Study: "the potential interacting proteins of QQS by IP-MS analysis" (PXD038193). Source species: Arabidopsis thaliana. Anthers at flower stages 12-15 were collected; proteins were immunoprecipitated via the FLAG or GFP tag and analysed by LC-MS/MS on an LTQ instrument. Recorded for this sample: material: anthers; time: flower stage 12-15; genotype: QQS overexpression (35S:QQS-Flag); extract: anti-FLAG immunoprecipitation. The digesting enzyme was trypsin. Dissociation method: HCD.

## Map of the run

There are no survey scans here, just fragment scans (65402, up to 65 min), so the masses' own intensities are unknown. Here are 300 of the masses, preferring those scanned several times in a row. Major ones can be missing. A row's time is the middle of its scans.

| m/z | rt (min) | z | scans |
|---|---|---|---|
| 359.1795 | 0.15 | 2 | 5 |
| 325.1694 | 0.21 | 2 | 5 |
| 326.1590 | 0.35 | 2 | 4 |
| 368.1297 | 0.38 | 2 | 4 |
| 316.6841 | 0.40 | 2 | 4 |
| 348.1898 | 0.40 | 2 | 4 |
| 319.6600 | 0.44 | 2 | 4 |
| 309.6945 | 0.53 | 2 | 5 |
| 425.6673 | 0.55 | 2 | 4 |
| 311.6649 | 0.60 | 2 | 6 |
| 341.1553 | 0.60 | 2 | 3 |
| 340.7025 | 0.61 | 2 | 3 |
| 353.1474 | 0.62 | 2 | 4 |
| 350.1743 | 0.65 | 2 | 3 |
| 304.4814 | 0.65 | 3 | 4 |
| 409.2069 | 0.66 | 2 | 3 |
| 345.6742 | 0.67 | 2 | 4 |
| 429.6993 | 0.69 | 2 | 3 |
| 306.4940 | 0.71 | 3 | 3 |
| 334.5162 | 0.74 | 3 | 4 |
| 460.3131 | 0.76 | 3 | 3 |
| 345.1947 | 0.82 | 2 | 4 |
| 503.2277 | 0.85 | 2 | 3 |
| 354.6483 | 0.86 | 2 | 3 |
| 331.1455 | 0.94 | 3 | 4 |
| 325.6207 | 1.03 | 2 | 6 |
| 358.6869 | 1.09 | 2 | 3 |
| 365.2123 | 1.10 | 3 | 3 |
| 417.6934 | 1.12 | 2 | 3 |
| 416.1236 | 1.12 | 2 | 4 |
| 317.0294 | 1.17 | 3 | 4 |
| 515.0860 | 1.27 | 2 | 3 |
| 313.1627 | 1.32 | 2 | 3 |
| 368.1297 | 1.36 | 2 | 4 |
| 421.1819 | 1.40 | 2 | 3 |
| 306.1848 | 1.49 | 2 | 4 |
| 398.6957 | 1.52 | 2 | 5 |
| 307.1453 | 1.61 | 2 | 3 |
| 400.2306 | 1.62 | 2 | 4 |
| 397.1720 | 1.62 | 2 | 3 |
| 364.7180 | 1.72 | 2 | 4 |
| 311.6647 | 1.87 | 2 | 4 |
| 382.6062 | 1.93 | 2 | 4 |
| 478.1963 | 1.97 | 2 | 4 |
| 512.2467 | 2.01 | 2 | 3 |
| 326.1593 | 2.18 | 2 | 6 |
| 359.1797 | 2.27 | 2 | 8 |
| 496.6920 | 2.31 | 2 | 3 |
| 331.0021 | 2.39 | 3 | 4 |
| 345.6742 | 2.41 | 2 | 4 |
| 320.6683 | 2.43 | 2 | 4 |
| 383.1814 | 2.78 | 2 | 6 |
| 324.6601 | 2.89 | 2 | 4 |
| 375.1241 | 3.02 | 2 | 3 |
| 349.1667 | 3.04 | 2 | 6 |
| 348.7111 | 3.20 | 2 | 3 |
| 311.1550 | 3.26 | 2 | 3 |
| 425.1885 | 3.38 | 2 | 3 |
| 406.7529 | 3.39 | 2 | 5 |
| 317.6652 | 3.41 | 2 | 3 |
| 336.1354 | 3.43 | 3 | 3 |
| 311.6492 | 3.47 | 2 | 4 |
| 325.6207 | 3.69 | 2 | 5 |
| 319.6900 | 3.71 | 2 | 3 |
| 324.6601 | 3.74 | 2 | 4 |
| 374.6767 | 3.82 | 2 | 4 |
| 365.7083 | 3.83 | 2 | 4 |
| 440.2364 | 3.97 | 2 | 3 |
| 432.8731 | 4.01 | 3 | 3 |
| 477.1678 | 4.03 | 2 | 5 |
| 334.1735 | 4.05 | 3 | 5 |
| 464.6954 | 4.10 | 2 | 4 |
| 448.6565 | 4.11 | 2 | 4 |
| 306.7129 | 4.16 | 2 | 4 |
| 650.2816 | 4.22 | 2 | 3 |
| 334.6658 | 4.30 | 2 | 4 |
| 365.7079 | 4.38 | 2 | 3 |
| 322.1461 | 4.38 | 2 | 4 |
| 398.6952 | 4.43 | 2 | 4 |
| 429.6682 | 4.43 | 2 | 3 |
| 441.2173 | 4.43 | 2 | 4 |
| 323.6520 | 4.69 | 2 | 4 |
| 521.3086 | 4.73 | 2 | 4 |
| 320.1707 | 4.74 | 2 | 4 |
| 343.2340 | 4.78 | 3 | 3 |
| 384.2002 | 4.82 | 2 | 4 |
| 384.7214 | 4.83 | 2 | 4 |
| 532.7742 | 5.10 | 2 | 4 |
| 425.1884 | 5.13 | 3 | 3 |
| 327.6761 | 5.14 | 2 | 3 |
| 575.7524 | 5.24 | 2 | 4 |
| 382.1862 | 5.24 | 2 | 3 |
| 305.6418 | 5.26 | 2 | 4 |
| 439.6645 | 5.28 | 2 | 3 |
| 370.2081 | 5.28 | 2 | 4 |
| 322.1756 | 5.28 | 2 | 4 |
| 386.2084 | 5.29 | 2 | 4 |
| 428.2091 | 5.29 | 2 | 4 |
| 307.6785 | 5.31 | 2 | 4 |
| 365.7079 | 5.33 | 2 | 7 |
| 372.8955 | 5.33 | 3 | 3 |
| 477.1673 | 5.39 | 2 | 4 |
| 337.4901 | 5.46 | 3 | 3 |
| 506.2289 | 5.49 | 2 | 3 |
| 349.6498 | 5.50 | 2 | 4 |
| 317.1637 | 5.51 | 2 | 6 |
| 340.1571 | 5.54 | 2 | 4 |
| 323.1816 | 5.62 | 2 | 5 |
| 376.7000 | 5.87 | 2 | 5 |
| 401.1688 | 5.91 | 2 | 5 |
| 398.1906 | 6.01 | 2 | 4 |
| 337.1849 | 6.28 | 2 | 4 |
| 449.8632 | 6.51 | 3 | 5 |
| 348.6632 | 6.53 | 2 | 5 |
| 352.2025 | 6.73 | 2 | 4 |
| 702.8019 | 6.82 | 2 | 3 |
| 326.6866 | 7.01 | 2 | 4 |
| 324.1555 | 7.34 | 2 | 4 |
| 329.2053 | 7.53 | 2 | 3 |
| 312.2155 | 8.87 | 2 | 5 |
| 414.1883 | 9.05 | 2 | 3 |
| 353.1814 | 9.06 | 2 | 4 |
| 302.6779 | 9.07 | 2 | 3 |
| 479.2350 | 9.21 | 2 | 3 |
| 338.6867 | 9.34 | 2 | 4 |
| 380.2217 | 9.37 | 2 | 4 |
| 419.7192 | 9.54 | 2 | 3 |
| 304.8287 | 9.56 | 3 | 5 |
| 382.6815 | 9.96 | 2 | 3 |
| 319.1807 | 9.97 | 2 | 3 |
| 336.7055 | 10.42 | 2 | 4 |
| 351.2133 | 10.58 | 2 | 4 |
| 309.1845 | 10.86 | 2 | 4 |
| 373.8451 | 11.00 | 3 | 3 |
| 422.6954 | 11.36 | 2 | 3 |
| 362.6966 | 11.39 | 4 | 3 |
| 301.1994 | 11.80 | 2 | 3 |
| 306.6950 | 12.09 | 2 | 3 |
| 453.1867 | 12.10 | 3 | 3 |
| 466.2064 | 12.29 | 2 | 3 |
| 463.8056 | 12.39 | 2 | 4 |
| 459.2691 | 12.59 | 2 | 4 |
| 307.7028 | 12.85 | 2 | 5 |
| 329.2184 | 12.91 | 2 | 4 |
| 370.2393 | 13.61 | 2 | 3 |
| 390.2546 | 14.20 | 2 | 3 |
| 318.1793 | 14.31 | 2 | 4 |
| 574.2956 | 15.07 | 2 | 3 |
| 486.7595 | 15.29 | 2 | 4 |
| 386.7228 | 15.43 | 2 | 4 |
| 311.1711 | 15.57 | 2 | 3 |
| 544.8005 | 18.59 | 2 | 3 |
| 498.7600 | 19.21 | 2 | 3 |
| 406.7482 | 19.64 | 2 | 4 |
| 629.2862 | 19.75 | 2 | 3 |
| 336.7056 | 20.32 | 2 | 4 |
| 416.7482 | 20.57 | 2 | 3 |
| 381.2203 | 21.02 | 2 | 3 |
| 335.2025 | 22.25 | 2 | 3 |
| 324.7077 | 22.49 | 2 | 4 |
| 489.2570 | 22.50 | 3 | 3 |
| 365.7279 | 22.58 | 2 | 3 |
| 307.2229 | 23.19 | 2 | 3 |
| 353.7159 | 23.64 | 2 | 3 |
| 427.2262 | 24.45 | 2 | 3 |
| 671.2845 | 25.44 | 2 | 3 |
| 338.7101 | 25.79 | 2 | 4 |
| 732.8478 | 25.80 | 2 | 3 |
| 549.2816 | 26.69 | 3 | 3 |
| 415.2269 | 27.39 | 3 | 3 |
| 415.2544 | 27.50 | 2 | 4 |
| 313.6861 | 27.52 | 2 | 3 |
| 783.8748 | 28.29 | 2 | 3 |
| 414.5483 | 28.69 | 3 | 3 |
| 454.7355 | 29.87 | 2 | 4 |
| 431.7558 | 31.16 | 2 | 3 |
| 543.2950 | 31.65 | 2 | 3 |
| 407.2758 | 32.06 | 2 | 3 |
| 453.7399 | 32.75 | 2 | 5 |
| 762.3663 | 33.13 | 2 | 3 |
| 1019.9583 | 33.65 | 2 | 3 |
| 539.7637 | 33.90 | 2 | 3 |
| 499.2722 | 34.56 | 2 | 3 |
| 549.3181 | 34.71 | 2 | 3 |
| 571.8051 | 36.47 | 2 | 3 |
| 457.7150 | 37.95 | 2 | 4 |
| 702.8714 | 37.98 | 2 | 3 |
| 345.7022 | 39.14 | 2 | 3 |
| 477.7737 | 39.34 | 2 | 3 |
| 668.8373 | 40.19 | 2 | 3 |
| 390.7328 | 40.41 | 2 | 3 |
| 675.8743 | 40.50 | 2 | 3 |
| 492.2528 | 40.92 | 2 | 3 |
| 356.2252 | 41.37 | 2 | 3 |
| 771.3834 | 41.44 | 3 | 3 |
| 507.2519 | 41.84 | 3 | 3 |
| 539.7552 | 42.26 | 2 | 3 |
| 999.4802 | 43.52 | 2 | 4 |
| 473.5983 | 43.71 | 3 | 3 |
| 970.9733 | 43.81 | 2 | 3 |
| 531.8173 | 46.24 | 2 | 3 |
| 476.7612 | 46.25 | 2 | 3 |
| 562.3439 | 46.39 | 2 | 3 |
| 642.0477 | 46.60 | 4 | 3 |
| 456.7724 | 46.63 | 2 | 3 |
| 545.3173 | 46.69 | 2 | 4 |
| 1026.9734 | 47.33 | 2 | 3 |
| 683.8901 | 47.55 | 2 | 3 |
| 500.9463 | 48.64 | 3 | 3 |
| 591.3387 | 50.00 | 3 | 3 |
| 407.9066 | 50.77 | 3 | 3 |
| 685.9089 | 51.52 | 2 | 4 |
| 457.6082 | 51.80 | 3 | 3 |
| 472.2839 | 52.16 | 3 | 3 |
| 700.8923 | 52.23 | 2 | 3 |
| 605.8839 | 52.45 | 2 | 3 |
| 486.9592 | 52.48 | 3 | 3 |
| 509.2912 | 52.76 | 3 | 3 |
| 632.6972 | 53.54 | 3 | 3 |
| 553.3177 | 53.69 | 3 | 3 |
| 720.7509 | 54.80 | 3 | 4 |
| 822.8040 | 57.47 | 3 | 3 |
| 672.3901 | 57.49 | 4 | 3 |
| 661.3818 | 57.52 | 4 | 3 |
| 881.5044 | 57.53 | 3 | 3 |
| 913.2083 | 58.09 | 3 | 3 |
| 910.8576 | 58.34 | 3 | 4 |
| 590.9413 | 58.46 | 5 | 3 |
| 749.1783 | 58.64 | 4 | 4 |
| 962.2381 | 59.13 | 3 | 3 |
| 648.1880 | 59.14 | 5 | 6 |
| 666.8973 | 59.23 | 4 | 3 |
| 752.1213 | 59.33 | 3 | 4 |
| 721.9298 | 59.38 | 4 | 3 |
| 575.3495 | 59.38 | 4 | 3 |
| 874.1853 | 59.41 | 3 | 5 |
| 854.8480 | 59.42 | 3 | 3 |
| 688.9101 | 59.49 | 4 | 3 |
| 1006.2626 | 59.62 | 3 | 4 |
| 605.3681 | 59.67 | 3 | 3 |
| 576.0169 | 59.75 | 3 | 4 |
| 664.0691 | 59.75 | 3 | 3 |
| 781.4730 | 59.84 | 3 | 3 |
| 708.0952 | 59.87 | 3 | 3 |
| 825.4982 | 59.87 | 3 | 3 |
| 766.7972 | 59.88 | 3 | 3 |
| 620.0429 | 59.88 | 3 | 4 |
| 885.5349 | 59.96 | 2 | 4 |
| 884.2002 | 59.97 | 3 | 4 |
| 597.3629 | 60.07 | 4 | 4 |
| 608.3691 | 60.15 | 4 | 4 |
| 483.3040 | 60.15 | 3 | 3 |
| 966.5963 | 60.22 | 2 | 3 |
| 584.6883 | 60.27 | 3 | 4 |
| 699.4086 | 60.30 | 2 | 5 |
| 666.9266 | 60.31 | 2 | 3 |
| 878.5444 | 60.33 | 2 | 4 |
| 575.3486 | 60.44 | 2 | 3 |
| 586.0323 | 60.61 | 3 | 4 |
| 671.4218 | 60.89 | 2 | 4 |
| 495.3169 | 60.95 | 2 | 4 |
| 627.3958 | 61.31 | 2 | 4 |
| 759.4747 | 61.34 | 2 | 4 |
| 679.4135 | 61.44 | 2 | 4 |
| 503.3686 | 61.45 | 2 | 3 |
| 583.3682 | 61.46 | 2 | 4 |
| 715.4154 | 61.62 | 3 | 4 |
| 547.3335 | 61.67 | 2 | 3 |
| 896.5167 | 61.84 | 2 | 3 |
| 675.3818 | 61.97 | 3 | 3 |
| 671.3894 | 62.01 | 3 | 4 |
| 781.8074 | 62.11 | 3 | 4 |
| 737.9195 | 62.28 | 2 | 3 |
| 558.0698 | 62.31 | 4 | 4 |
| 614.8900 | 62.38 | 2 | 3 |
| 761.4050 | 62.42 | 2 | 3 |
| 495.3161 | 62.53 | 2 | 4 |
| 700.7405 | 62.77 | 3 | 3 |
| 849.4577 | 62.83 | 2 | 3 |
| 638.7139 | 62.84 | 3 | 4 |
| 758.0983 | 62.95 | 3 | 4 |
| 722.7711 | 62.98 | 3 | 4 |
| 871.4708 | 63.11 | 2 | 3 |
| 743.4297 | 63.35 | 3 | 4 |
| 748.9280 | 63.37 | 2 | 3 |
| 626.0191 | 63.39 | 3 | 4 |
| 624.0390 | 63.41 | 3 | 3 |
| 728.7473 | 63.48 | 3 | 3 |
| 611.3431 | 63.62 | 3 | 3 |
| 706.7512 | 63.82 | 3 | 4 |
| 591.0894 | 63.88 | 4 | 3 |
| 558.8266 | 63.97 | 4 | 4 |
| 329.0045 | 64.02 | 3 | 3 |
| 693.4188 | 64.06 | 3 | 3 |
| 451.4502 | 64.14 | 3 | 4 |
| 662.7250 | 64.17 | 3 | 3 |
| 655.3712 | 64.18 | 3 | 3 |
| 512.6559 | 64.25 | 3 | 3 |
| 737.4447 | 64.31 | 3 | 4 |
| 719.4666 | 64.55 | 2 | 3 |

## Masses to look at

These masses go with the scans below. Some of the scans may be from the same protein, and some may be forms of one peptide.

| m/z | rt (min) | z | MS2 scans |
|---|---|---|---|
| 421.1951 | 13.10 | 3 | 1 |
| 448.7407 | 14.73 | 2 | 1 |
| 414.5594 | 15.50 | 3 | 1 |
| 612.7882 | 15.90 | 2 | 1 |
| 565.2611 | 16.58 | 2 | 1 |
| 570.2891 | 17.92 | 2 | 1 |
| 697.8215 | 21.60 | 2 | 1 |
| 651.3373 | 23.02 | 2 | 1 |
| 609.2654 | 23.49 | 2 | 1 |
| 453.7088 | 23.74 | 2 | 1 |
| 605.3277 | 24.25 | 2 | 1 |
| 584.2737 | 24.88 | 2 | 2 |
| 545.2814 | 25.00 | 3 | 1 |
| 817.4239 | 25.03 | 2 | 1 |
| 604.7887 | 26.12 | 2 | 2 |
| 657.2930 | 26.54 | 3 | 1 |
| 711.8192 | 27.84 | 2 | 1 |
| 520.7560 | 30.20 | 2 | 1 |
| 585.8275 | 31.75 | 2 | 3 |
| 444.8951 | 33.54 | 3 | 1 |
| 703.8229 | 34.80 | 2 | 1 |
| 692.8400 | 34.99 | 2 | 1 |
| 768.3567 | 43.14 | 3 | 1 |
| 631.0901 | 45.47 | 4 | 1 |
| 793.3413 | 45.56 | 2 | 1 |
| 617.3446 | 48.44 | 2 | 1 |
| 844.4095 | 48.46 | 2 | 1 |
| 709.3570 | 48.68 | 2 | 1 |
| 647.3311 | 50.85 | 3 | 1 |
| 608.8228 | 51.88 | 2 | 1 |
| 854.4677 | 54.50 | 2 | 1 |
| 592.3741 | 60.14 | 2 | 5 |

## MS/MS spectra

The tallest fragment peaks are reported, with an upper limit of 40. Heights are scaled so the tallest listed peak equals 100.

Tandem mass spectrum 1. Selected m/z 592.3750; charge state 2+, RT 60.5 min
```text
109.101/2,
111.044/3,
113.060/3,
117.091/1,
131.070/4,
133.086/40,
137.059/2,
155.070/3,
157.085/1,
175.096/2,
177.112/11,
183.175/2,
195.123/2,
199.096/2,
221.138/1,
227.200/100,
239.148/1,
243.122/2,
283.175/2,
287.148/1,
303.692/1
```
Fragment ions: no ion series assigned
Hits: none found

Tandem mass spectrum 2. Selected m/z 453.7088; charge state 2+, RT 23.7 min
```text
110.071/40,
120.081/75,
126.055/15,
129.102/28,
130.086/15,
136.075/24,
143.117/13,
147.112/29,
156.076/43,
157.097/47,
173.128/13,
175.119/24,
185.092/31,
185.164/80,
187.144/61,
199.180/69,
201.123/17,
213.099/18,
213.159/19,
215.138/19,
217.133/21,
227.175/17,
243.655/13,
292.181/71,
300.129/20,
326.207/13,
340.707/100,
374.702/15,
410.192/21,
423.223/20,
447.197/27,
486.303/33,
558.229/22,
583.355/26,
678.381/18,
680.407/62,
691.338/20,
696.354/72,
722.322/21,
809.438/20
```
Fragment ions:
- 110.071: immonium H
- 120.081: immonium F
- 156.076: y1
- 157.097: a2
- 185.092: b2
- 213.099: y2
- 300.129: y3
- 410.192: y7(2+)
- 447.197: y4
- 558.229: y5-NH3
- 722.322: y6
Hits:
- SPFQFSGH [firm]
Source protein: Actin-interacting protein 1-2 (AIP1-2, Q9LV35)

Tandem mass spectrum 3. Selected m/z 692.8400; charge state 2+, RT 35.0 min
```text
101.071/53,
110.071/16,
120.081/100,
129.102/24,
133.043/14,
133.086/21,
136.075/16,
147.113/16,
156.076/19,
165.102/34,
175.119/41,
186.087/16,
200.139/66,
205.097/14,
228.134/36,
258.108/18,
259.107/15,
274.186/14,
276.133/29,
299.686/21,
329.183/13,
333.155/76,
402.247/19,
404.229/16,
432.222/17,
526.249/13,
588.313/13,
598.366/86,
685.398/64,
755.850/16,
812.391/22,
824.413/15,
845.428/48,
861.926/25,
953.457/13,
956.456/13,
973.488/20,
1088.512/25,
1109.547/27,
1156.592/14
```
Fragment ions:
- 101.071: immonium Q
- 120.081: immonium F
- 129.102: y1-H2O
- 147.113: y1
- 259.107: b2-NH3
- 276.133: b2
- 333.155: b3
- 404.229: a4
- 432.222: b4
- 824.413: y8
- 953.457: y9
- 1109.547: y11
Hits:
- FQGVETGSLGDFK [good]
Source protein: Mitochondrial glycoprotein family protein (At2g41600, A0A1P8AZU6)
Likely interfering peptide: FGQVGVGNNLDQC[+57.0215]SPVQVR, charge 3, m/z 692.01; its peaks: y1 175.119, b2 205.097, y2 274.186, y3 402.247, b6 588.313, y5 598.366, y6 685.398, y7 845.428, y8 973.488, y9 1088.512

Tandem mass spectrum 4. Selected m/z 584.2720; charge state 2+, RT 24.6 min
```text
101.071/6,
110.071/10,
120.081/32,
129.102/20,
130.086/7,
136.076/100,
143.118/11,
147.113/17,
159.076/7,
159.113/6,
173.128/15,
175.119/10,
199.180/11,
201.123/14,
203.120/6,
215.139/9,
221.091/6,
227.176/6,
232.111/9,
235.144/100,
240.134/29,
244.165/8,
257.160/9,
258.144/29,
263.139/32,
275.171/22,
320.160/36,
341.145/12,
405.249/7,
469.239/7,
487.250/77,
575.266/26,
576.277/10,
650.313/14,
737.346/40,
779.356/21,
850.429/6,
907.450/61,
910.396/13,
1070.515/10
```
Fragment ions:
- 120.081: immonium F
- 129.102: y1-H2O
- 130.086: y1-NH3
- 147.113: y1
- 159.076: b2
- 240.134: b3-H2O
- 258.144: b3
- 575.266: y5
- 779.356: y7
- 910.396: y8
Hits:
- ASVMGFPSDEK [firm]
Source protein: Glutathione S-transferase F9 (GSTF9, O80852)

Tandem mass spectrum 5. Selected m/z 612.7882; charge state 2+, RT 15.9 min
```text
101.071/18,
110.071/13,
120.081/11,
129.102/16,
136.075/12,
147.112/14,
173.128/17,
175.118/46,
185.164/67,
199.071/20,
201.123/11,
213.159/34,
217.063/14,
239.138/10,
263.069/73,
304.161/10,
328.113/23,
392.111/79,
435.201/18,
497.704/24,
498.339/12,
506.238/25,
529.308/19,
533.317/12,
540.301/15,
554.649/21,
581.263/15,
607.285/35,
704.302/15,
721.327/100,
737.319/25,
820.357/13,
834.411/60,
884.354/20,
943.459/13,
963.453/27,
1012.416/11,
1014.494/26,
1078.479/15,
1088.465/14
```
Fragment ions:
- 101.071: immonium Q
- 120.081: immonium F
- 175.118: y1
- 185.164: a2
- 213.159: b2
- 497.704: y8-H2O(2+)
- 737.319: y6
- 820.357: y7-CH4SO
- 884.354: y7
- 1012.416: y8
Hits:
- VLQM[+15.9949]GNEFDR [good]
Source protein: COP9 signalosome complex subunit 1 (CSN1, P45432)
Likely interfering peptide: M[+15.9949]DEINTAMER, charge 2, m/z 613.26; its peaks: b2 263.069, y2 304.161, b3 392.111, y3 435.201, y4 506.238, y5 607.285, y6 721.327, y7 834.411, y8 963.453, y9 1078.479

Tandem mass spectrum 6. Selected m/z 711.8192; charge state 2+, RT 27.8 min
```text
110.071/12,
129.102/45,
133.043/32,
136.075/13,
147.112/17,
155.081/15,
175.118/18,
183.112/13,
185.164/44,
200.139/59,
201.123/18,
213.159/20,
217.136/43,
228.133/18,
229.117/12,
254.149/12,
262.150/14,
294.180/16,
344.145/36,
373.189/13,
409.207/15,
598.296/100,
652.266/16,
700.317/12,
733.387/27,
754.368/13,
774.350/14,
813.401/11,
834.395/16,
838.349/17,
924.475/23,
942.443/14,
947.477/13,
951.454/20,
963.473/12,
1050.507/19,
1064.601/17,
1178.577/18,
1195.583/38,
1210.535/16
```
Fragment ions:
- 175.118: y1
- 201.123: a2
- 229.117: b2
- 344.145: b3
- 652.266: y6
- 774.350: y7-CH4SO
- 838.349: y7
Hits:
- IDDLQWSADGM[+15.9949]R [good]
Source protein: Actin-interacting protein 1-2 (AIP1-2, Q9LV35)
Likely interfering peptide: NLPGVELC[+57.0215]HVER, charge 2, m/z 711.86; its peaks: b2 228.133, y5 700.317, y6 813.401, y7 942.443, y10 1195.583

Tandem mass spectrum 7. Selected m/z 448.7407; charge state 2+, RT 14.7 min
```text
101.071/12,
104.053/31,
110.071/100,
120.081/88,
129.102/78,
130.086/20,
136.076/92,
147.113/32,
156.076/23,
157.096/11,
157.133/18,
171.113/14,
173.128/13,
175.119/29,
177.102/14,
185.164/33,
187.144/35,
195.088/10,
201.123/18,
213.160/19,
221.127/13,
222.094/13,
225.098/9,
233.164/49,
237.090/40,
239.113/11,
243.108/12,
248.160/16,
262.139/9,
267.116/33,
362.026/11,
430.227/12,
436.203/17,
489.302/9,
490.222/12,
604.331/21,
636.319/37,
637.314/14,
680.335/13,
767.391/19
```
Fragment ions:
- 120.081: immonium F
- 129.102: y1-H2O
- 130.086: y1-NH3
- 147.113: y1
- 233.164: a2
- 262.139: y2
- 436.203: y4
- 636.319: y6
Hits:
- FITVSSDK [firm]
Source protein: Actin-interacting protein 1-2 (AIP1-2, Q9LV35) (or a close relative)

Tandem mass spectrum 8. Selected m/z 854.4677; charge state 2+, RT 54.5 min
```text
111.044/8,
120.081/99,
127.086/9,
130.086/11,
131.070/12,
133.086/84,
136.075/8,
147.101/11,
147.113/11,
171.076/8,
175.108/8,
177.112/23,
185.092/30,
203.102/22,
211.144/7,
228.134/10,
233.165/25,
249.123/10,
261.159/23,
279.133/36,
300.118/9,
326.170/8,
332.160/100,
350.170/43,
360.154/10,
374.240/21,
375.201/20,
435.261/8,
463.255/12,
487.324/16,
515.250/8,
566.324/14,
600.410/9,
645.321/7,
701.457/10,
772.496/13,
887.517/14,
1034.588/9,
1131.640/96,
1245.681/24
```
Fragment ions:
- 120.081: immonium F
- 130.086: y1-NH3
- 147.113: y1
- 175.108: a2
- 185.092: b2-H2O
- 203.102: b2
- 228.134: internal LN
- 233.165: internal FL-CO
- 249.123: internal TF
- 261.159: internal FL
- 332.160: b3-H2O
- 350.170: b3
- 360.154: internal PFD
- 374.240: y4
- 375.201: internal FLN
- 435.261: y9-H2O(2+)
- 463.255: b4
- 487.324: y5
- 566.324: y11(2+)
- 600.410: y6
- 645.321: internal PFDATL
- 701.457: y7
- 772.496: y8
- 887.517: y9
- 1034.588: y10
- 1131.640: y11
- 1245.681: y12
Hits:
- TTFLNPFDATLLGAVK [firm]
Source protein: Subtilisin-like protease SBT2.5 (SBT2.5, O64481) (or a close relative)

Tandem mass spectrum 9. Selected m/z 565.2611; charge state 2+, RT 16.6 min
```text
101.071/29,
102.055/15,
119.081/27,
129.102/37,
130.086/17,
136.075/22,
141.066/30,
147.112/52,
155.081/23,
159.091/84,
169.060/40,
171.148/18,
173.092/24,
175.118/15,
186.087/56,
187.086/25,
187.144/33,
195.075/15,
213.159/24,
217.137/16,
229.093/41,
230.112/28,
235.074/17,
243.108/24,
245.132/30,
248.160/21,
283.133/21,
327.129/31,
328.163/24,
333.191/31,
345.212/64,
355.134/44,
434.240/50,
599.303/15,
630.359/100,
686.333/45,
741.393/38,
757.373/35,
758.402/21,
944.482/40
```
Fragment ions:
- 102.055: a1
- 129.102: y1-H2O
- 130.086: y1-NH3
- 136.075: immonium Y
- 147.112: y1
- 159.091: immonium W
- 169.060: b2-H2O
- 248.160: y2
- 599.303: y5
- 686.333: y6
- 757.373: y7
Hits:
- EGWASSTYTK [firm]
Source protein: Elongation factor family protein (EMB2785, F4IPW5)

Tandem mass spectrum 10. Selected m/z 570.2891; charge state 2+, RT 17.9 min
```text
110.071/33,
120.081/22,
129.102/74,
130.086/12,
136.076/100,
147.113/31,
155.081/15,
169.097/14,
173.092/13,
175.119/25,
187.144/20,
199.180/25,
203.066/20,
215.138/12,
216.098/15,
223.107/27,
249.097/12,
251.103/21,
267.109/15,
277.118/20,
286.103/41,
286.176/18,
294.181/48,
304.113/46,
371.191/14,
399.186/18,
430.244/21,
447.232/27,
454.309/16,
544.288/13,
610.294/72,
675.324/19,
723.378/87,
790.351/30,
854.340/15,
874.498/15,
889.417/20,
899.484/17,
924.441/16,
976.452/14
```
Fragment ions:
- 136.076: immonium Y
- 175.119: y1
- 187.144: internal TI-CO
- 203.066: b2
- 215.138: internal TI
- 216.098: internal TN
- 286.103: b3-H2O
- 304.113: b3
- 399.186: b4-H2O
- 447.232: y4
- 610.294: y5
- 723.378: y6
Hits:
- SDTILYTNGR [firm]
Source protein: Actin-interacting protein 1-2 (AIP1-2, Q9LV35)

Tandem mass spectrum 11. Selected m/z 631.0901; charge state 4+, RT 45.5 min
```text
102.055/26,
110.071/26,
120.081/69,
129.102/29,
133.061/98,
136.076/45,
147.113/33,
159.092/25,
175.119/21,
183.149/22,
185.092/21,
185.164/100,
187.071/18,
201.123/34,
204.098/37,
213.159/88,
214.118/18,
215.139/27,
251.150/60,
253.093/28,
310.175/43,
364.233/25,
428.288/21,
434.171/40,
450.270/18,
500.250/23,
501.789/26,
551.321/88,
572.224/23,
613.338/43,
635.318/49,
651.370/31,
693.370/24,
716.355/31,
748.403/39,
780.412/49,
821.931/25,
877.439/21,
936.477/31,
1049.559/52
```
Fragment ions:
- 102.055: immonium E
- 110.071: immonium H
- 129.102: y1-H2O
- 136.076: immonium Y
- 147.113: y1
- 251.150: b2
- 310.175: y2
- 364.233: b3
- 651.370: y5
- 780.412: y6
- 821.931: b16(2+)
Hits:
- LHLGEVVTTHPTVGSNVEELVYK [good]
Source protein: ADP-ribosylation factor-like protein 5 (AN1_LOCUS13750, A0A5S9XEW8)

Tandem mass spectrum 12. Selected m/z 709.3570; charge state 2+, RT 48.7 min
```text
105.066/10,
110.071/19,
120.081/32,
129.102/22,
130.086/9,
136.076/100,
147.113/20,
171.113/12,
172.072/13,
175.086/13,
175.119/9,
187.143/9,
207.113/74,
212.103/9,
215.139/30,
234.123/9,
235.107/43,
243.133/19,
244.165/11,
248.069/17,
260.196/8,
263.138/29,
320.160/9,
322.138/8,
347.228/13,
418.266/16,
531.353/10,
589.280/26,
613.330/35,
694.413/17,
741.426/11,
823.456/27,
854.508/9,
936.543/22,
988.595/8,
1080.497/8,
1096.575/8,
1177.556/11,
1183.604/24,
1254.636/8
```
Fragment ions:
- 129.102: y1-H2O
- 130.086: y1-NH3
- 136.076: immonium Y
- 147.113: y1
- 207.113: a2
- 215.139: internal LE-CO
- 235.107: b2
- 243.133: internal LE
- 248.069: internal SC[+57.0215]
- 260.196: y2
- 322.138: b3
- 347.228: y3
- 418.266: y4
- 531.353: y5
- 694.413: y6
- 823.456: y7
- 936.543: y8
- 1096.575: y9
- 1183.604: y10
- 1254.636: y11
Hits:
- YASC[+57.0215]LEYLASLK [firm]
Source protein: COP9 signalosome complex subunit 1 (CSN1, P45432)

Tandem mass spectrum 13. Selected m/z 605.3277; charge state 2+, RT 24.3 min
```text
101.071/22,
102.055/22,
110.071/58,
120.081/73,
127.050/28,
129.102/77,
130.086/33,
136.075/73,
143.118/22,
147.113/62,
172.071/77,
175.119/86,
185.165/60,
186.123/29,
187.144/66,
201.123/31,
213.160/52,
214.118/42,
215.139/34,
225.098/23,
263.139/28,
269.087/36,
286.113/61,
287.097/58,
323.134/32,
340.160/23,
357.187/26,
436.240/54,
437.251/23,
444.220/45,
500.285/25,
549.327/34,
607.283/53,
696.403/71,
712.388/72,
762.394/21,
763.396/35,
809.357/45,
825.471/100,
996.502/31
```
Fragment ions:
- 129.102: y1-H2O
- 130.086: y1-NH3
- 136.075: immonium Y
- 147.113: y1
- 172.071: b2
- 269.087: b3-NH3
- 286.113: b3
- 436.240: y4
- 549.327: y5
- 712.388: y6
- 825.471: y7
Hits:
- GNNVLYISTTK [firm]
Source protein: hypothetical protein (AT9943_LOCUS9362, A0A7G2EK80)

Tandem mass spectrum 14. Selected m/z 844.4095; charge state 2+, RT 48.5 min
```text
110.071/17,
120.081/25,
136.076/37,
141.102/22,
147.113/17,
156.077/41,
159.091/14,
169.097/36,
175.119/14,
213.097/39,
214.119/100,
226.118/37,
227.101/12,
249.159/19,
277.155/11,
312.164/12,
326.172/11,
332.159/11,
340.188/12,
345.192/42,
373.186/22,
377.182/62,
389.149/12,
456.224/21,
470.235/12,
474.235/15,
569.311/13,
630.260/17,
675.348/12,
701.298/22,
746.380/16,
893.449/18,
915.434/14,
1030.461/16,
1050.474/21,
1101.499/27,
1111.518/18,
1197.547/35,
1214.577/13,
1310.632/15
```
Fragment ions:
- 120.081: immonium F
- 136.076: immonium Y
- 147.113: y1
- 214.119: b2
- 377.182: b3
- 1050.474: y9
- 1197.547: y10
- 1310.632: y11
Hits:
- VNYLFDDC[+57.0215]SEALLK isolated at M+1 [good]
Source protein: Sister chromatid cohesion 1 protein 4 (SYN4, Q8W1Y0)

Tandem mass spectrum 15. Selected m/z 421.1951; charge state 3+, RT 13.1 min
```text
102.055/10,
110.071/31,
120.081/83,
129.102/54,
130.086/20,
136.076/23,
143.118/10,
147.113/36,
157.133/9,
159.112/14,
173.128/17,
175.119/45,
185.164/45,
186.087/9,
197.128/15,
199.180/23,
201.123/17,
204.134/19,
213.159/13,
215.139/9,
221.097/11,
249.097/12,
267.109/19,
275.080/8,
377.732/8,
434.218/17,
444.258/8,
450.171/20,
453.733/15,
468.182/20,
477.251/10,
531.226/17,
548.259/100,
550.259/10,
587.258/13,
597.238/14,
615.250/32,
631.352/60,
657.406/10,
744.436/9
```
Fragment ions:
- 102.055: a1
- 110.071: immonium H
- 120.081: immonium F
- 175.119: y1
- 249.097: b2-H2O
- 267.109: b2
- 275.080: internal NC[+57.0215]
- 434.218: y3
- 450.171: b4-H2O
- 468.182: b4
- 548.259: y4
- 587.258: a5
- 597.238: b5-H2O
- 615.250: b5
Hits:
- EHSNFVNC[+57.0215]VR [firm]
Source protein: Actin-interacting protein 1-2 (AIP1-2, Q9LV35)

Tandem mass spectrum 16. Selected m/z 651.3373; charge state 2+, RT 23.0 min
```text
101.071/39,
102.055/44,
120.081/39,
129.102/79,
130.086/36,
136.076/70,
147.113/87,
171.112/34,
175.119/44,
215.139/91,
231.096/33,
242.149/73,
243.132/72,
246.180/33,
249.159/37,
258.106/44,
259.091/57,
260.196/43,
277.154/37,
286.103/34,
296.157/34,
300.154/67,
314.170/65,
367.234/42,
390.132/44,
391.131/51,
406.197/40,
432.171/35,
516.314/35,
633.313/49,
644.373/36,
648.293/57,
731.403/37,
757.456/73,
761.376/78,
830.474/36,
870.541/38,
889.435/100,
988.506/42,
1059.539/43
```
Fragment ions:
- 101.071: immonium Q
- 102.055: a1
- 175.119: y1
- 215.139: a2
- 243.132: b2
- 296.157: b3-H2O
- 314.170: b3
- 648.293: y5
- 761.376: y6
- 889.435: y7
- 988.506: y8
- 1059.539: y9
Hits:
- ELAVQIQEESR [firm]
Source protein: hypothetical protein (AT9943_LOCUS22923, A0A7G2FIF1)

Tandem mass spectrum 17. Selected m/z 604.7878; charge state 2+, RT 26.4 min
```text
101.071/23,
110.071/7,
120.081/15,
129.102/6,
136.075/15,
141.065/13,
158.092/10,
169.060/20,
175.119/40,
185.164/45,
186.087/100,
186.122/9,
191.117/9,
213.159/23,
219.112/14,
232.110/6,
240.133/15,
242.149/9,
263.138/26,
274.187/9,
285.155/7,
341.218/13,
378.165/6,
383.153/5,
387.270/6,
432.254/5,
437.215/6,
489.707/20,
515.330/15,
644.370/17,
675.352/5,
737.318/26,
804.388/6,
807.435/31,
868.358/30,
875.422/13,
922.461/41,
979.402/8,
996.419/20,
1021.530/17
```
Compared with scan 5, this peptide measures about 16.00 Da lighter. Recurring here: that scan's b2, y1 and y6. Moved by the same mass: scan 5's y7 to 868.358, y8 to 996.419.
Fragment ions:
- 101.071: immonium Q
- 120.081: immonium F
- 158.092: y1-NH3
- 175.119: y1
- 185.164: a2
- 213.159: b2
- 341.218: b3
- 437.215: y3
- 489.707: y8-H2O(2+)
- 737.318: y6
- 868.358: y7
- 996.419: y8
Hits:
- VLQMGNEFDR [firm]
Source protein: COP9 signalosome complex subunit 1 (CSN1, P45432)
Likely interfering peptide: ANVDYEQIVR, charge 2, m/z 603.81; its peaks: b2 186.087, y2 274.187, b3 285.155, y3 387.270, y4 515.330, y5 644.370, y6 807.435, y7 922.461, y8 1021.530

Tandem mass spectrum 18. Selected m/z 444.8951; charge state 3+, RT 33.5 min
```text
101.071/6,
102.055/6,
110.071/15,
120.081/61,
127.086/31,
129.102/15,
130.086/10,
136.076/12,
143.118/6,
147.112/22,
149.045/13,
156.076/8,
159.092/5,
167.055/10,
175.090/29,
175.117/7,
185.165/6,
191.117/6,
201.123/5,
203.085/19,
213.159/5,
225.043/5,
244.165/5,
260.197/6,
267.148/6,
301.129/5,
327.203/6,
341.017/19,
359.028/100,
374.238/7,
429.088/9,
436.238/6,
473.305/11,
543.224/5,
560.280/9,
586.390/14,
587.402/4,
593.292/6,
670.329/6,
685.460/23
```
Fragment ions:
- 101.071: a1
- 102.055: immonium E
- 110.071: immonium H
- 120.081: immonium F
- 129.102: y1-H2O
- 130.086: y1-NH3
- 147.112: y1
- 327.203: internal NLV
- 543.224: b5-H2O
- 560.280: y4
Hits:
- QNFGNLVHFEK [tentative]
Source protein: hypothetical protein (AT9943_LOCUS22923, A0A7G2FIF1), if the peptide is right

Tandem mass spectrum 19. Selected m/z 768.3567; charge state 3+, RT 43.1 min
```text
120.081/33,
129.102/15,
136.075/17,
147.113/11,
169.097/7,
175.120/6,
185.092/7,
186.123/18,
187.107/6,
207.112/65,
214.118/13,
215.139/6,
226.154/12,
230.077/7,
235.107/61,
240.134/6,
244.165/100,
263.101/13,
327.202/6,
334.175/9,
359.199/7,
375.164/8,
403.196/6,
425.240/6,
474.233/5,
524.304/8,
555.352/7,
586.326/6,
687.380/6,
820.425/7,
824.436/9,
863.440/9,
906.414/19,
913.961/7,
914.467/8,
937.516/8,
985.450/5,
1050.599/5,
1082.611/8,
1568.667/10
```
Fragment ions:
- 120.081: immonium F
- 129.102: y1-H2O
- 136.075: immonium Y
- 147.113: y1
- 169.097: internal AP
- 185.092: internal PS
- 187.107: internal VS
- 207.112: a2
- 226.154: y2-H2O
- 235.107: b2
- 244.165: y2
- 334.175: b3
- 403.196: b4-H2O
- 474.233: b5-H2O
- 820.425: y7
- 906.414: y16(2+)
- 985.450: y18(2+)
Hits:
- SFVSAPSSTYGDHFFSQVDPK [good]
Source protein: Mitochondrial glycoprotein family protein (At2g41600, A0A1P8AZU6)

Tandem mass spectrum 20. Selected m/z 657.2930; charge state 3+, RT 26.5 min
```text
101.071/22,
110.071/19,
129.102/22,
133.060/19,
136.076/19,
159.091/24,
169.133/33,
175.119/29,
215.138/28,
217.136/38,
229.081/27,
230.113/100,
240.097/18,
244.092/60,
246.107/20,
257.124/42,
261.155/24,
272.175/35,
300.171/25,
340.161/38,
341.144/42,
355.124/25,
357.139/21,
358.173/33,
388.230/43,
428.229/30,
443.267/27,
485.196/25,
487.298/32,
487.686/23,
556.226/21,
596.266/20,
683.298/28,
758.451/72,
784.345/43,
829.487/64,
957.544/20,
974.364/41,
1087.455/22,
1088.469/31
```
Fragment ions:
- 110.071: immonium H
- 129.102: y1-H2O
- 136.076: immonium Y
- 246.107: internal TSG
- 261.155: y2
- 358.173: y3-H2O
- 487.686: b8(2+)
- 596.266: y5
- 683.298: y6
- 784.345: y7
- 974.364: b8
- 1087.455: b9
Hits:
- C[+57.0215]FAAHEEEIVTSGYDNK [good]
Source protein: Actin-interacting protein 1-2 (AIP1-2, Q9LV35)

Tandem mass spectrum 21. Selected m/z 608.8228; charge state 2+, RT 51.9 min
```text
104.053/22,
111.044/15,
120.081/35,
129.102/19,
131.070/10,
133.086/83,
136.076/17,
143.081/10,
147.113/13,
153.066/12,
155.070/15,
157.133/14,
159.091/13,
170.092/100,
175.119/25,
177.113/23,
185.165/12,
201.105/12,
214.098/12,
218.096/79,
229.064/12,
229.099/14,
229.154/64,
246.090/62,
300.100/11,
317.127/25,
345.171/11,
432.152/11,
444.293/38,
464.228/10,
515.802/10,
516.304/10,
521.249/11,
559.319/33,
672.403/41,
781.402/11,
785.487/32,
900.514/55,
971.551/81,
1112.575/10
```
Fragment ions:
- 104.053: immonium M
- 175.119: y1
- 218.096: a2
- 229.064: b2-NH3
- 246.090: b2
- 300.100: b3-NH3
- 317.127: b3
- 432.152: b4
- 444.293: y4
- 559.319: y5
- 672.403: y6
- 785.487: y7
- 900.514: y8
- 971.551: y9
Hits:
- NMADLLDAVVR [firm]
Source protein: Elongation factor family protein (EMB2785, F4IPW5)

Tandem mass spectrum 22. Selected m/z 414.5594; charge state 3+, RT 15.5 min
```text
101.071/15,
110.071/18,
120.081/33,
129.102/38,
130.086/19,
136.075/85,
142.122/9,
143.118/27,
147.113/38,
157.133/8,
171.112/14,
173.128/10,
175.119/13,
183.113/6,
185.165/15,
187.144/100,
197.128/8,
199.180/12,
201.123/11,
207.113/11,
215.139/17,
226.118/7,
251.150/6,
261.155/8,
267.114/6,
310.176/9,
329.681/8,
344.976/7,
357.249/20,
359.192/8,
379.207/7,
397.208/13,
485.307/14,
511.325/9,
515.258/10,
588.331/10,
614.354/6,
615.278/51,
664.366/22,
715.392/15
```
Fragment ions:
- 101.071: immonium Q
- 110.071: immonium H
- 120.081: immonium F
- 129.102: y1-H2O
- 130.086: y1-NH3
- 147.113: y1
- 185.165: a2
- 201.123: y2-NH3
- 515.258: y10(2+)
- 588.331: b6-H2O
Hits:
- IVGAQHFAEAAK [tentative]
Source protein: Subtilisin-like protease SBT2.5 (SBT2.5, O64481), if the peptide is right

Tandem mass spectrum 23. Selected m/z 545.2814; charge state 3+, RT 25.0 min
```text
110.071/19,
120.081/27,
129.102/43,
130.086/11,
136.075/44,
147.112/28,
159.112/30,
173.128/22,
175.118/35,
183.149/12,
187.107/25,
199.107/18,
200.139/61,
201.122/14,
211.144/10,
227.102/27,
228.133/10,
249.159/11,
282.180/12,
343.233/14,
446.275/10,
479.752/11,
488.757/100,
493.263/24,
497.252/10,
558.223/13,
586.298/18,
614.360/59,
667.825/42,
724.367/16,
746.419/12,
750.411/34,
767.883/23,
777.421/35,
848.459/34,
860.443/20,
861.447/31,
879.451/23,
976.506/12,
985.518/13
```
Fragment ions:
- 110.071: immonium H
- 136.075: immonium Y
- 159.112: a2
- 173.128: internal SI-CO
- 175.118: y1
- 187.107: b2
- 201.122: internal SI
- 282.180: b3-H2O
- 446.275: y4
- 493.263: y9(2+)
- 586.298: y11(2+)
- 614.360: y6
- 667.825: y12(2+)
- 724.367: y13(2+)
- 767.883: y14(2+)
- 777.421: y7
- 848.459: y8
- 985.518: y9
Hits:
- VSIYGEHAYPATVAR [firm]
Source protein: Actin-interacting protein 1-2 (AIP1-2, Q9LV35)

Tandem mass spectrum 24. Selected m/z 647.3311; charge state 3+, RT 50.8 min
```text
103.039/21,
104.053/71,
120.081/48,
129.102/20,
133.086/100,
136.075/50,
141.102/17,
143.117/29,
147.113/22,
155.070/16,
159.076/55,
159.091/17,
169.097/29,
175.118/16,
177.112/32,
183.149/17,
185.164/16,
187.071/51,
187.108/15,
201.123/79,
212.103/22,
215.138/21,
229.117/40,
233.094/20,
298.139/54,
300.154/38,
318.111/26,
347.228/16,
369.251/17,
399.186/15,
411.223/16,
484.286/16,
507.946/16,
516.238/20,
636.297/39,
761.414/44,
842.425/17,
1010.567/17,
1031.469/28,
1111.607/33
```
Fragment ions:
- 104.053: immonium M
- 129.102: y1-H2O
- 147.113: y1
- 159.076: a2
- 187.071: b2
- 298.139: internal PAE
- 300.154: internal DAL
- 318.111: b3
- 347.228: y3
- 399.186: internal TPAE
- 411.223: internal PAEI
- 484.286: y4
- 761.414: y14(2+)
- 1010.567: y9
- 1111.607: y10
Hits:
- DAMTPAEITDALNLHSIK [good]
Source protein: ADP-ribosylation factor-like protein 5 (AN1_LOCUS13750, A0A5S9XEW8)

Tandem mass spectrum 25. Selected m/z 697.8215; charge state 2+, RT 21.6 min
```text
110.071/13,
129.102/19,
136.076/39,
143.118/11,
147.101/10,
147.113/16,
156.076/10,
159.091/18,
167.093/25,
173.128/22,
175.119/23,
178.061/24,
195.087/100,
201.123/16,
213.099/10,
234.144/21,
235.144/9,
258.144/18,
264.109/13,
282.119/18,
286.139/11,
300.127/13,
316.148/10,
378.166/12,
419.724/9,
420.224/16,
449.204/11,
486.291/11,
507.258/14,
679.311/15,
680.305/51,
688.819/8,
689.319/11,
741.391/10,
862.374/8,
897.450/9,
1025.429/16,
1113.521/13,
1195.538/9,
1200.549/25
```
Fragment ions:
- 110.071: immonium H
- 129.102: y1-H2O
- 136.076: immonium Y
- 147.113: y1
- 159.091: immonium W
- 167.093: a2
- 173.128: internal LS-CO
- 195.087: b2
- 201.123: internal LS
- 234.144: y2
- 258.144: internal GLS
- 264.109: b3-H2O
- 282.119: b3
- 420.224: y3
- 507.258: y4
- 688.819: p-H2O(2+)
- 689.319: p-H2O(2+)+i
- 897.450: y8
- 1113.521: y10
- 1200.549: y11
Hits:
- GHSSEGYGLSWSK [firm]
Source protein: Histone-binding protein MSI1 (MSI1, O22467)

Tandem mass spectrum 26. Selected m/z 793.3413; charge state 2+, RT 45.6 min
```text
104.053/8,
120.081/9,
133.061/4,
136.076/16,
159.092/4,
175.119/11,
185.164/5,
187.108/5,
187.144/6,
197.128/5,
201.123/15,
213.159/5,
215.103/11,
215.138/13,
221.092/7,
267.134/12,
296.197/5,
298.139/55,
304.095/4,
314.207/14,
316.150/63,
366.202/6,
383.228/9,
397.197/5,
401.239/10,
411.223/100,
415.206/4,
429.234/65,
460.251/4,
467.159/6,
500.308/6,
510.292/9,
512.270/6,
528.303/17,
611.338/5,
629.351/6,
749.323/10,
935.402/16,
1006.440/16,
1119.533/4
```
Fragment ions:
- 104.053: immonium M
- 136.076: immonium Y
- 159.092: immonium W
- 175.119: y1
- 221.092: b2
- 460.251: y4
- 467.159: b4
- 749.323: y6
- 935.402: y7
- 1006.440: y8
- 1119.533: y9
Hits:
- YGMDLAWC[+57.0215]EAVDR [firm]
Source protein: COP9 signalosome complex subunit 1 (CSN1, P45432)

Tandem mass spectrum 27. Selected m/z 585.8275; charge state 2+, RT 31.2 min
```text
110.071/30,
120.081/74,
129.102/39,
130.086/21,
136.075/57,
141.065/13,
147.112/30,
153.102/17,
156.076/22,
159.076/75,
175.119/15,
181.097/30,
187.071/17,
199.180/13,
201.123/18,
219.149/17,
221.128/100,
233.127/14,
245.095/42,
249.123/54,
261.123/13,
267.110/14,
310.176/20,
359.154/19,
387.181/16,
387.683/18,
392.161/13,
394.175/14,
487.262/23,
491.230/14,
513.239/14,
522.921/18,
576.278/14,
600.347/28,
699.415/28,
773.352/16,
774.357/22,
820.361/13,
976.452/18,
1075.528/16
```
Fragment ions:
- 175.119: y1
- 359.154: b4
- 487.262: y5
- 600.347: y6
- 699.415: y7
Hits:
- SGVDIVIGTPGR [good]
Source protein: DEAD-box ATP-dependent RNA helicase 5 (RH5, Q9C551)

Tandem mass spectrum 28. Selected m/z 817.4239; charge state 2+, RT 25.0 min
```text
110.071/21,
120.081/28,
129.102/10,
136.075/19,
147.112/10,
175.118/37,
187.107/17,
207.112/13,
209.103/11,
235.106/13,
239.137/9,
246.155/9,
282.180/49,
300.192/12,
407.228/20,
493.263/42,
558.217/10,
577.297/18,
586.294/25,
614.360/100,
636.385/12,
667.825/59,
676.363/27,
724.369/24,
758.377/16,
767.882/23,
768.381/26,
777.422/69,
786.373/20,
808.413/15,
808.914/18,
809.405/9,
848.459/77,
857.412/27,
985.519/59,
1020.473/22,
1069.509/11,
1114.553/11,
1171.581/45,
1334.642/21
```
The same neutral mass as scan 23, at another charge and at about the same time. Recurring here: that scan's y7, y8, y9, y9(2+), y11(2+), y12(2+), y13(2+) and y14(2+).
Fragment ions:
- 110.071: immonium H
- 136.075: immonium Y
- 175.118: y1
- 187.107: b2
- 207.112: internal AY-CO
- 209.103: internal HA
- 235.106: internal AY
- 246.155: y2
- 282.180: b3-H2O
- 300.192: b3
- 493.263: y9(2+)
- 586.294: y11(2+)
- 614.360: y6
- 667.825: y12(2+)
- 724.369: y13(2+)
- 758.377: a7
- 767.882: y14(2+)
- 768.381: y14(2+)+i
- 777.422: y7
- 786.373: b7
- 808.413: p-H2O(2+)
- 808.914: p-H2O(2+)+i
- 848.459: y8
- 857.412: b8
- 985.519: y9
- 1020.473: b9
- 1114.553: y10
- 1171.581: y11
- 1334.642: y12
Hits:
- VSIYGEHAYPATVAR [firm]
Source protein: Actin-interacting protein 1-2 (AIP1-2, Q9LV35)

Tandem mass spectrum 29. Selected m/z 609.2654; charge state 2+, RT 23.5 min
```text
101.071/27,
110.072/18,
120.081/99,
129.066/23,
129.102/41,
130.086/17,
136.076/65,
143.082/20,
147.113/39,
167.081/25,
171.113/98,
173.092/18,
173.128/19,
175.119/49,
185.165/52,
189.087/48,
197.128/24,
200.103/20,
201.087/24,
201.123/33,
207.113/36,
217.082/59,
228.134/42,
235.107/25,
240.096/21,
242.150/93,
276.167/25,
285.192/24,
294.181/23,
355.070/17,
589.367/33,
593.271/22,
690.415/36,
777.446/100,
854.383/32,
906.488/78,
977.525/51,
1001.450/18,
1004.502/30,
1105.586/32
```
Fragment ions:
- 120.081: immonium F
- 129.102: y1-H2O
- 130.086: y1-NH3
- 147.113: y1
- 189.087: a2
- 217.082: b2
- 593.271: y6
- 854.383: y9
- 1001.450: y10
Hits:
- SEFGGFGC[+57.0215]ATGK [good]
Source protein: Histone-binding protein MSI1 (MSI1, O22467)
Likely interfering peptide: LGAAESTSLITR, charge 2, m/z 609.84; its peaks: b2 171.113, y1 175.119, b3 242.150, y2 276.167, y5 589.367, y6 690.415, y7 777.446, y8 906.488, y9 977.525, y11 1105.586

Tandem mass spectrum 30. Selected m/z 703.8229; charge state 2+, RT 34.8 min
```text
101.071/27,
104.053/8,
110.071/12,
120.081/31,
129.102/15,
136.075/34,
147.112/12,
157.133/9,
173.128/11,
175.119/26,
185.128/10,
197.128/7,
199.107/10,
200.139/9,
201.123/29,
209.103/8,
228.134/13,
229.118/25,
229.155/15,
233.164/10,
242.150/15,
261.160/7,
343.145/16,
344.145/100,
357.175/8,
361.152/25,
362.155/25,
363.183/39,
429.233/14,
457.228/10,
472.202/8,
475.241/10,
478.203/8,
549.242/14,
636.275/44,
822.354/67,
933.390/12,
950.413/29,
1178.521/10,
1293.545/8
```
Against scan 6, the neutral mass is about 15.99 Da lighter. Shared peaks include scan 6's b2, b3 and y1. Shifted by that mass: that scan's y6 to 636.275, y7 to 822.354.
Fragment ions:
- 101.071: immonium Q
- 104.053: immonium M
- 175.119: y1
- 201.123: a2
- 229.118: b2
- 242.150: internal LQ
- 344.145: b3
- 357.175: internal DLQ
- 363.183: y3
- 429.233: a4
- 457.228: b4
- 472.202: internal DDLQ
- 478.203: y4
- 549.242: y5
- 636.275: y6
- 822.354: y7
- 933.390: y8-NH3
- 950.413: y8
- 1178.521: y10
- 1293.545: y11
Hits:
- IDDLQWSADGMR [firm]
Source protein: Actin-interacting protein 1-2 (AIP1-2, Q9LV35)

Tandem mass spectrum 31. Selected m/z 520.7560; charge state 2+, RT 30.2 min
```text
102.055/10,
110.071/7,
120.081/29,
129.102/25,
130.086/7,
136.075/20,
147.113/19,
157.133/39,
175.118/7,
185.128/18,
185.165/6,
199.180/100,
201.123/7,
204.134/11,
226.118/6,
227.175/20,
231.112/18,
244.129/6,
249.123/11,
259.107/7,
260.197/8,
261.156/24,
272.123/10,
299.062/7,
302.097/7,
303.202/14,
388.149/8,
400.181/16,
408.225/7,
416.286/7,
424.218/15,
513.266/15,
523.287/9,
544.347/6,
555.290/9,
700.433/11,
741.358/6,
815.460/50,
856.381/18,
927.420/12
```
Fragment ions:
- 120.081: immonium F
- 129.102: y1-H2O
- 130.086: y1-NH3
- 147.113: y1
- 157.133: a2
- 185.128: b2
- 244.129: y2-NH3
- 261.156: y2
- 302.097: internal DAD
- 408.225: y3
- 555.290: y4
- 741.358: y6
- 856.381: y7
- 927.420: y8
Hits:
- LADADFFNK [firm]
Source protein: Small acidic protein 1 (SMAP1, Q9T0H2)

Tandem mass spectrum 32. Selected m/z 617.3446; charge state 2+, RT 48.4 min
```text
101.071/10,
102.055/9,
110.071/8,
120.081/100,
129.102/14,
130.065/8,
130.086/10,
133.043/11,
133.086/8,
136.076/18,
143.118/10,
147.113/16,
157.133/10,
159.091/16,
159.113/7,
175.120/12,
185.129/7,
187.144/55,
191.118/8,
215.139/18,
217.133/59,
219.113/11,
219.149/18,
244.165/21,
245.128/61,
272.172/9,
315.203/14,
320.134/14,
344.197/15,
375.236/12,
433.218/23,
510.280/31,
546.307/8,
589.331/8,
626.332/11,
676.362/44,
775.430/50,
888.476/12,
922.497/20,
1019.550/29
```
Fragment ions:
- 120.081: immonium F
- 175.120: y1
- 187.144: a2
- 215.139: b2
- 217.133: internal PF-CO
- 245.128: internal PF
- 344.197: internal PFV
- 375.236: y3
- 510.280: y9(2+)
- 589.331: y5
- 676.362: y6
- 775.430: y7
- 922.497: y8
- 1019.550: y9
Hits:
- TLPFVSVDLSR [firm]
Source protein: COP9 signalosome complex subunit 1 (CSN1, P45432)

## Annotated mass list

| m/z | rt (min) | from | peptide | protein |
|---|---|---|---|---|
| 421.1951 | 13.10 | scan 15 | EHSNFVNC[+57.0215]VR | AIP1-2 |
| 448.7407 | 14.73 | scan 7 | FITVSSDK | AIP1-2 (or a close relative) |
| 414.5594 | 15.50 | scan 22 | IVGAQHFAEAAK (uncertain) | SBT2.5, if the peptide is right |
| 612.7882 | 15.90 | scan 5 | VLQM[+15.9949]GNEFDR | CSN1 |
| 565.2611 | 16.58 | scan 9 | EGWASSTYTK | Elongation factor family protein (F4IPW5) |
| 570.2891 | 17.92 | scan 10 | SDTILYTNGR | AIP1-2 |
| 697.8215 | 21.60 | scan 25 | GHSSEGYGLSWSK | MSI1 |
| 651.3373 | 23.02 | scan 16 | ELAVQIQEESR | hypothetical protein (A0A7G2FIF1) |
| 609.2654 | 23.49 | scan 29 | SEFGGFGC[+57.0215]ATGK | MSI1 |
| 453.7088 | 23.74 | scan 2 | SPFQFSGH | AIP1-2 |
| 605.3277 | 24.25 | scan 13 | GNNVLYISTTK | hypothetical protein (A0A7G2EK80) |
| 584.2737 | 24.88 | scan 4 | ASVMGFPSDEK | GSTF9 |
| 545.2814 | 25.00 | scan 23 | VSIYGEHAYPATVAR | AIP1-2 |
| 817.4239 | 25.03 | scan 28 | VSIYGEHAYPATVAR | AIP1-2 |
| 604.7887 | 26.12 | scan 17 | VLQMGNEFDR | CSN1 |
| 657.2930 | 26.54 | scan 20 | C[+57.0215]FAAHEEEIVTSGYDNK | AIP1-2 |
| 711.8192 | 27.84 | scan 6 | IDDLQWSADGM[+15.9949]R | AIP1-2 |
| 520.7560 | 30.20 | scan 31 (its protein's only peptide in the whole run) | LADADFFNK | SMAP1 (rests on one peptide) |
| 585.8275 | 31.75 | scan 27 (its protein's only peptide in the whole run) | SGVDIVIGTPGR | RH5 (rests on one peptide) |
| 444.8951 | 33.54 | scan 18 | QNFGNLVHFEK (uncertain) | hypothetical protein (A0A7G2FIF1), if the peptide is right |
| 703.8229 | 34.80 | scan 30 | IDDLQWSADGMR | AIP1-2 |
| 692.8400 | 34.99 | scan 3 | FQGVETGSLGDFK | Mitochondrial glycoprotein family protein (A0A1P8AZU6) |
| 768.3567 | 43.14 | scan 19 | SFVSAPSSTYGDHFFSQVDPK | Mitochondrial glycoprotein family protein (A0A1P8AZU6) |
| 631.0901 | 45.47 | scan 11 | LHLGEVVTTHPTVGSNVEELVYK | ADP-ribosylation factor-like protein 5 (A0A5S9XEW8) |
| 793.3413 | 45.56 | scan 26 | YGMDLAWC[+57.0215]EAVDR | CSN1 |
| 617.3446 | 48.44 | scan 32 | TLPFVSVDLSR | CSN1 |
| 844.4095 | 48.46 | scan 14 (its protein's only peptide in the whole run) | VNYLFDDC[+57.0215]SEALLK isolated at M+1 | SYN4 (rests on one peptide) |
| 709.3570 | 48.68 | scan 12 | YASC[+57.0215]LEYLASLK | CSN1 |
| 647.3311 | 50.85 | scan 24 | DAMTPAEITDALNLHSIK | ADP-ribosylation factor-like protein 5 (A0A5S9XEW8) |
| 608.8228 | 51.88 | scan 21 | NMADLLDAVVR | Elongation factor family protein (F4IPW5) |
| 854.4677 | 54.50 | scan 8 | TTFLNPFDATLLGAVK | SBT2.5 (or a close relative) |
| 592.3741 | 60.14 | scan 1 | not assigned | - |

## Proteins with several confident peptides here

- Scans 2, 6, 7, 10, 15, 20, 23, 28 and 30: 7 peptides of Actin-interacting protein 1-2 (AIP1-2, Q9LV35). These scans cover residues 27-36, 49-63, 102-113, 185-194, 202-209, 316-323 and 372-388 of its 609 residues. 1 of the peptides could also come from a close relative.
- Scans 3 and 19: 2 peptides of Mitochondrial glycoprotein family protein (At2g41600, A0A1P8AZU6). These scans cover residues 60-72 and 159-179 of its 230 residues.
- Scans 5, 12, 17, 26 and 32: 4 peptides of COP9 signalosome complex subunit 1 (CSN1, P45432). These scans cover residues 101-113, 307-318, 347-357 and 408-417 of its 441 residues.
- Scans 9 and 21: 2 peptides of Elongation factor family protein (EMB2785, F4IPW5). These scans cover residues 226-235 and 243-253 of its 671 residues.
- Scans 11 and 24: 2 peptides of ADP-ribosylation factor-like protein 5 (AN1_LOCUS13750, A0A5S9XEW8). These scans cover residues 66-88 and 161-178 of its 212 residues.
- Scans 25 and 29: 2 peptides of Histone-binding protein MSI1 (MSI1, O22467). These scans cover residues 104-115 and 176-188 of its 424 residues.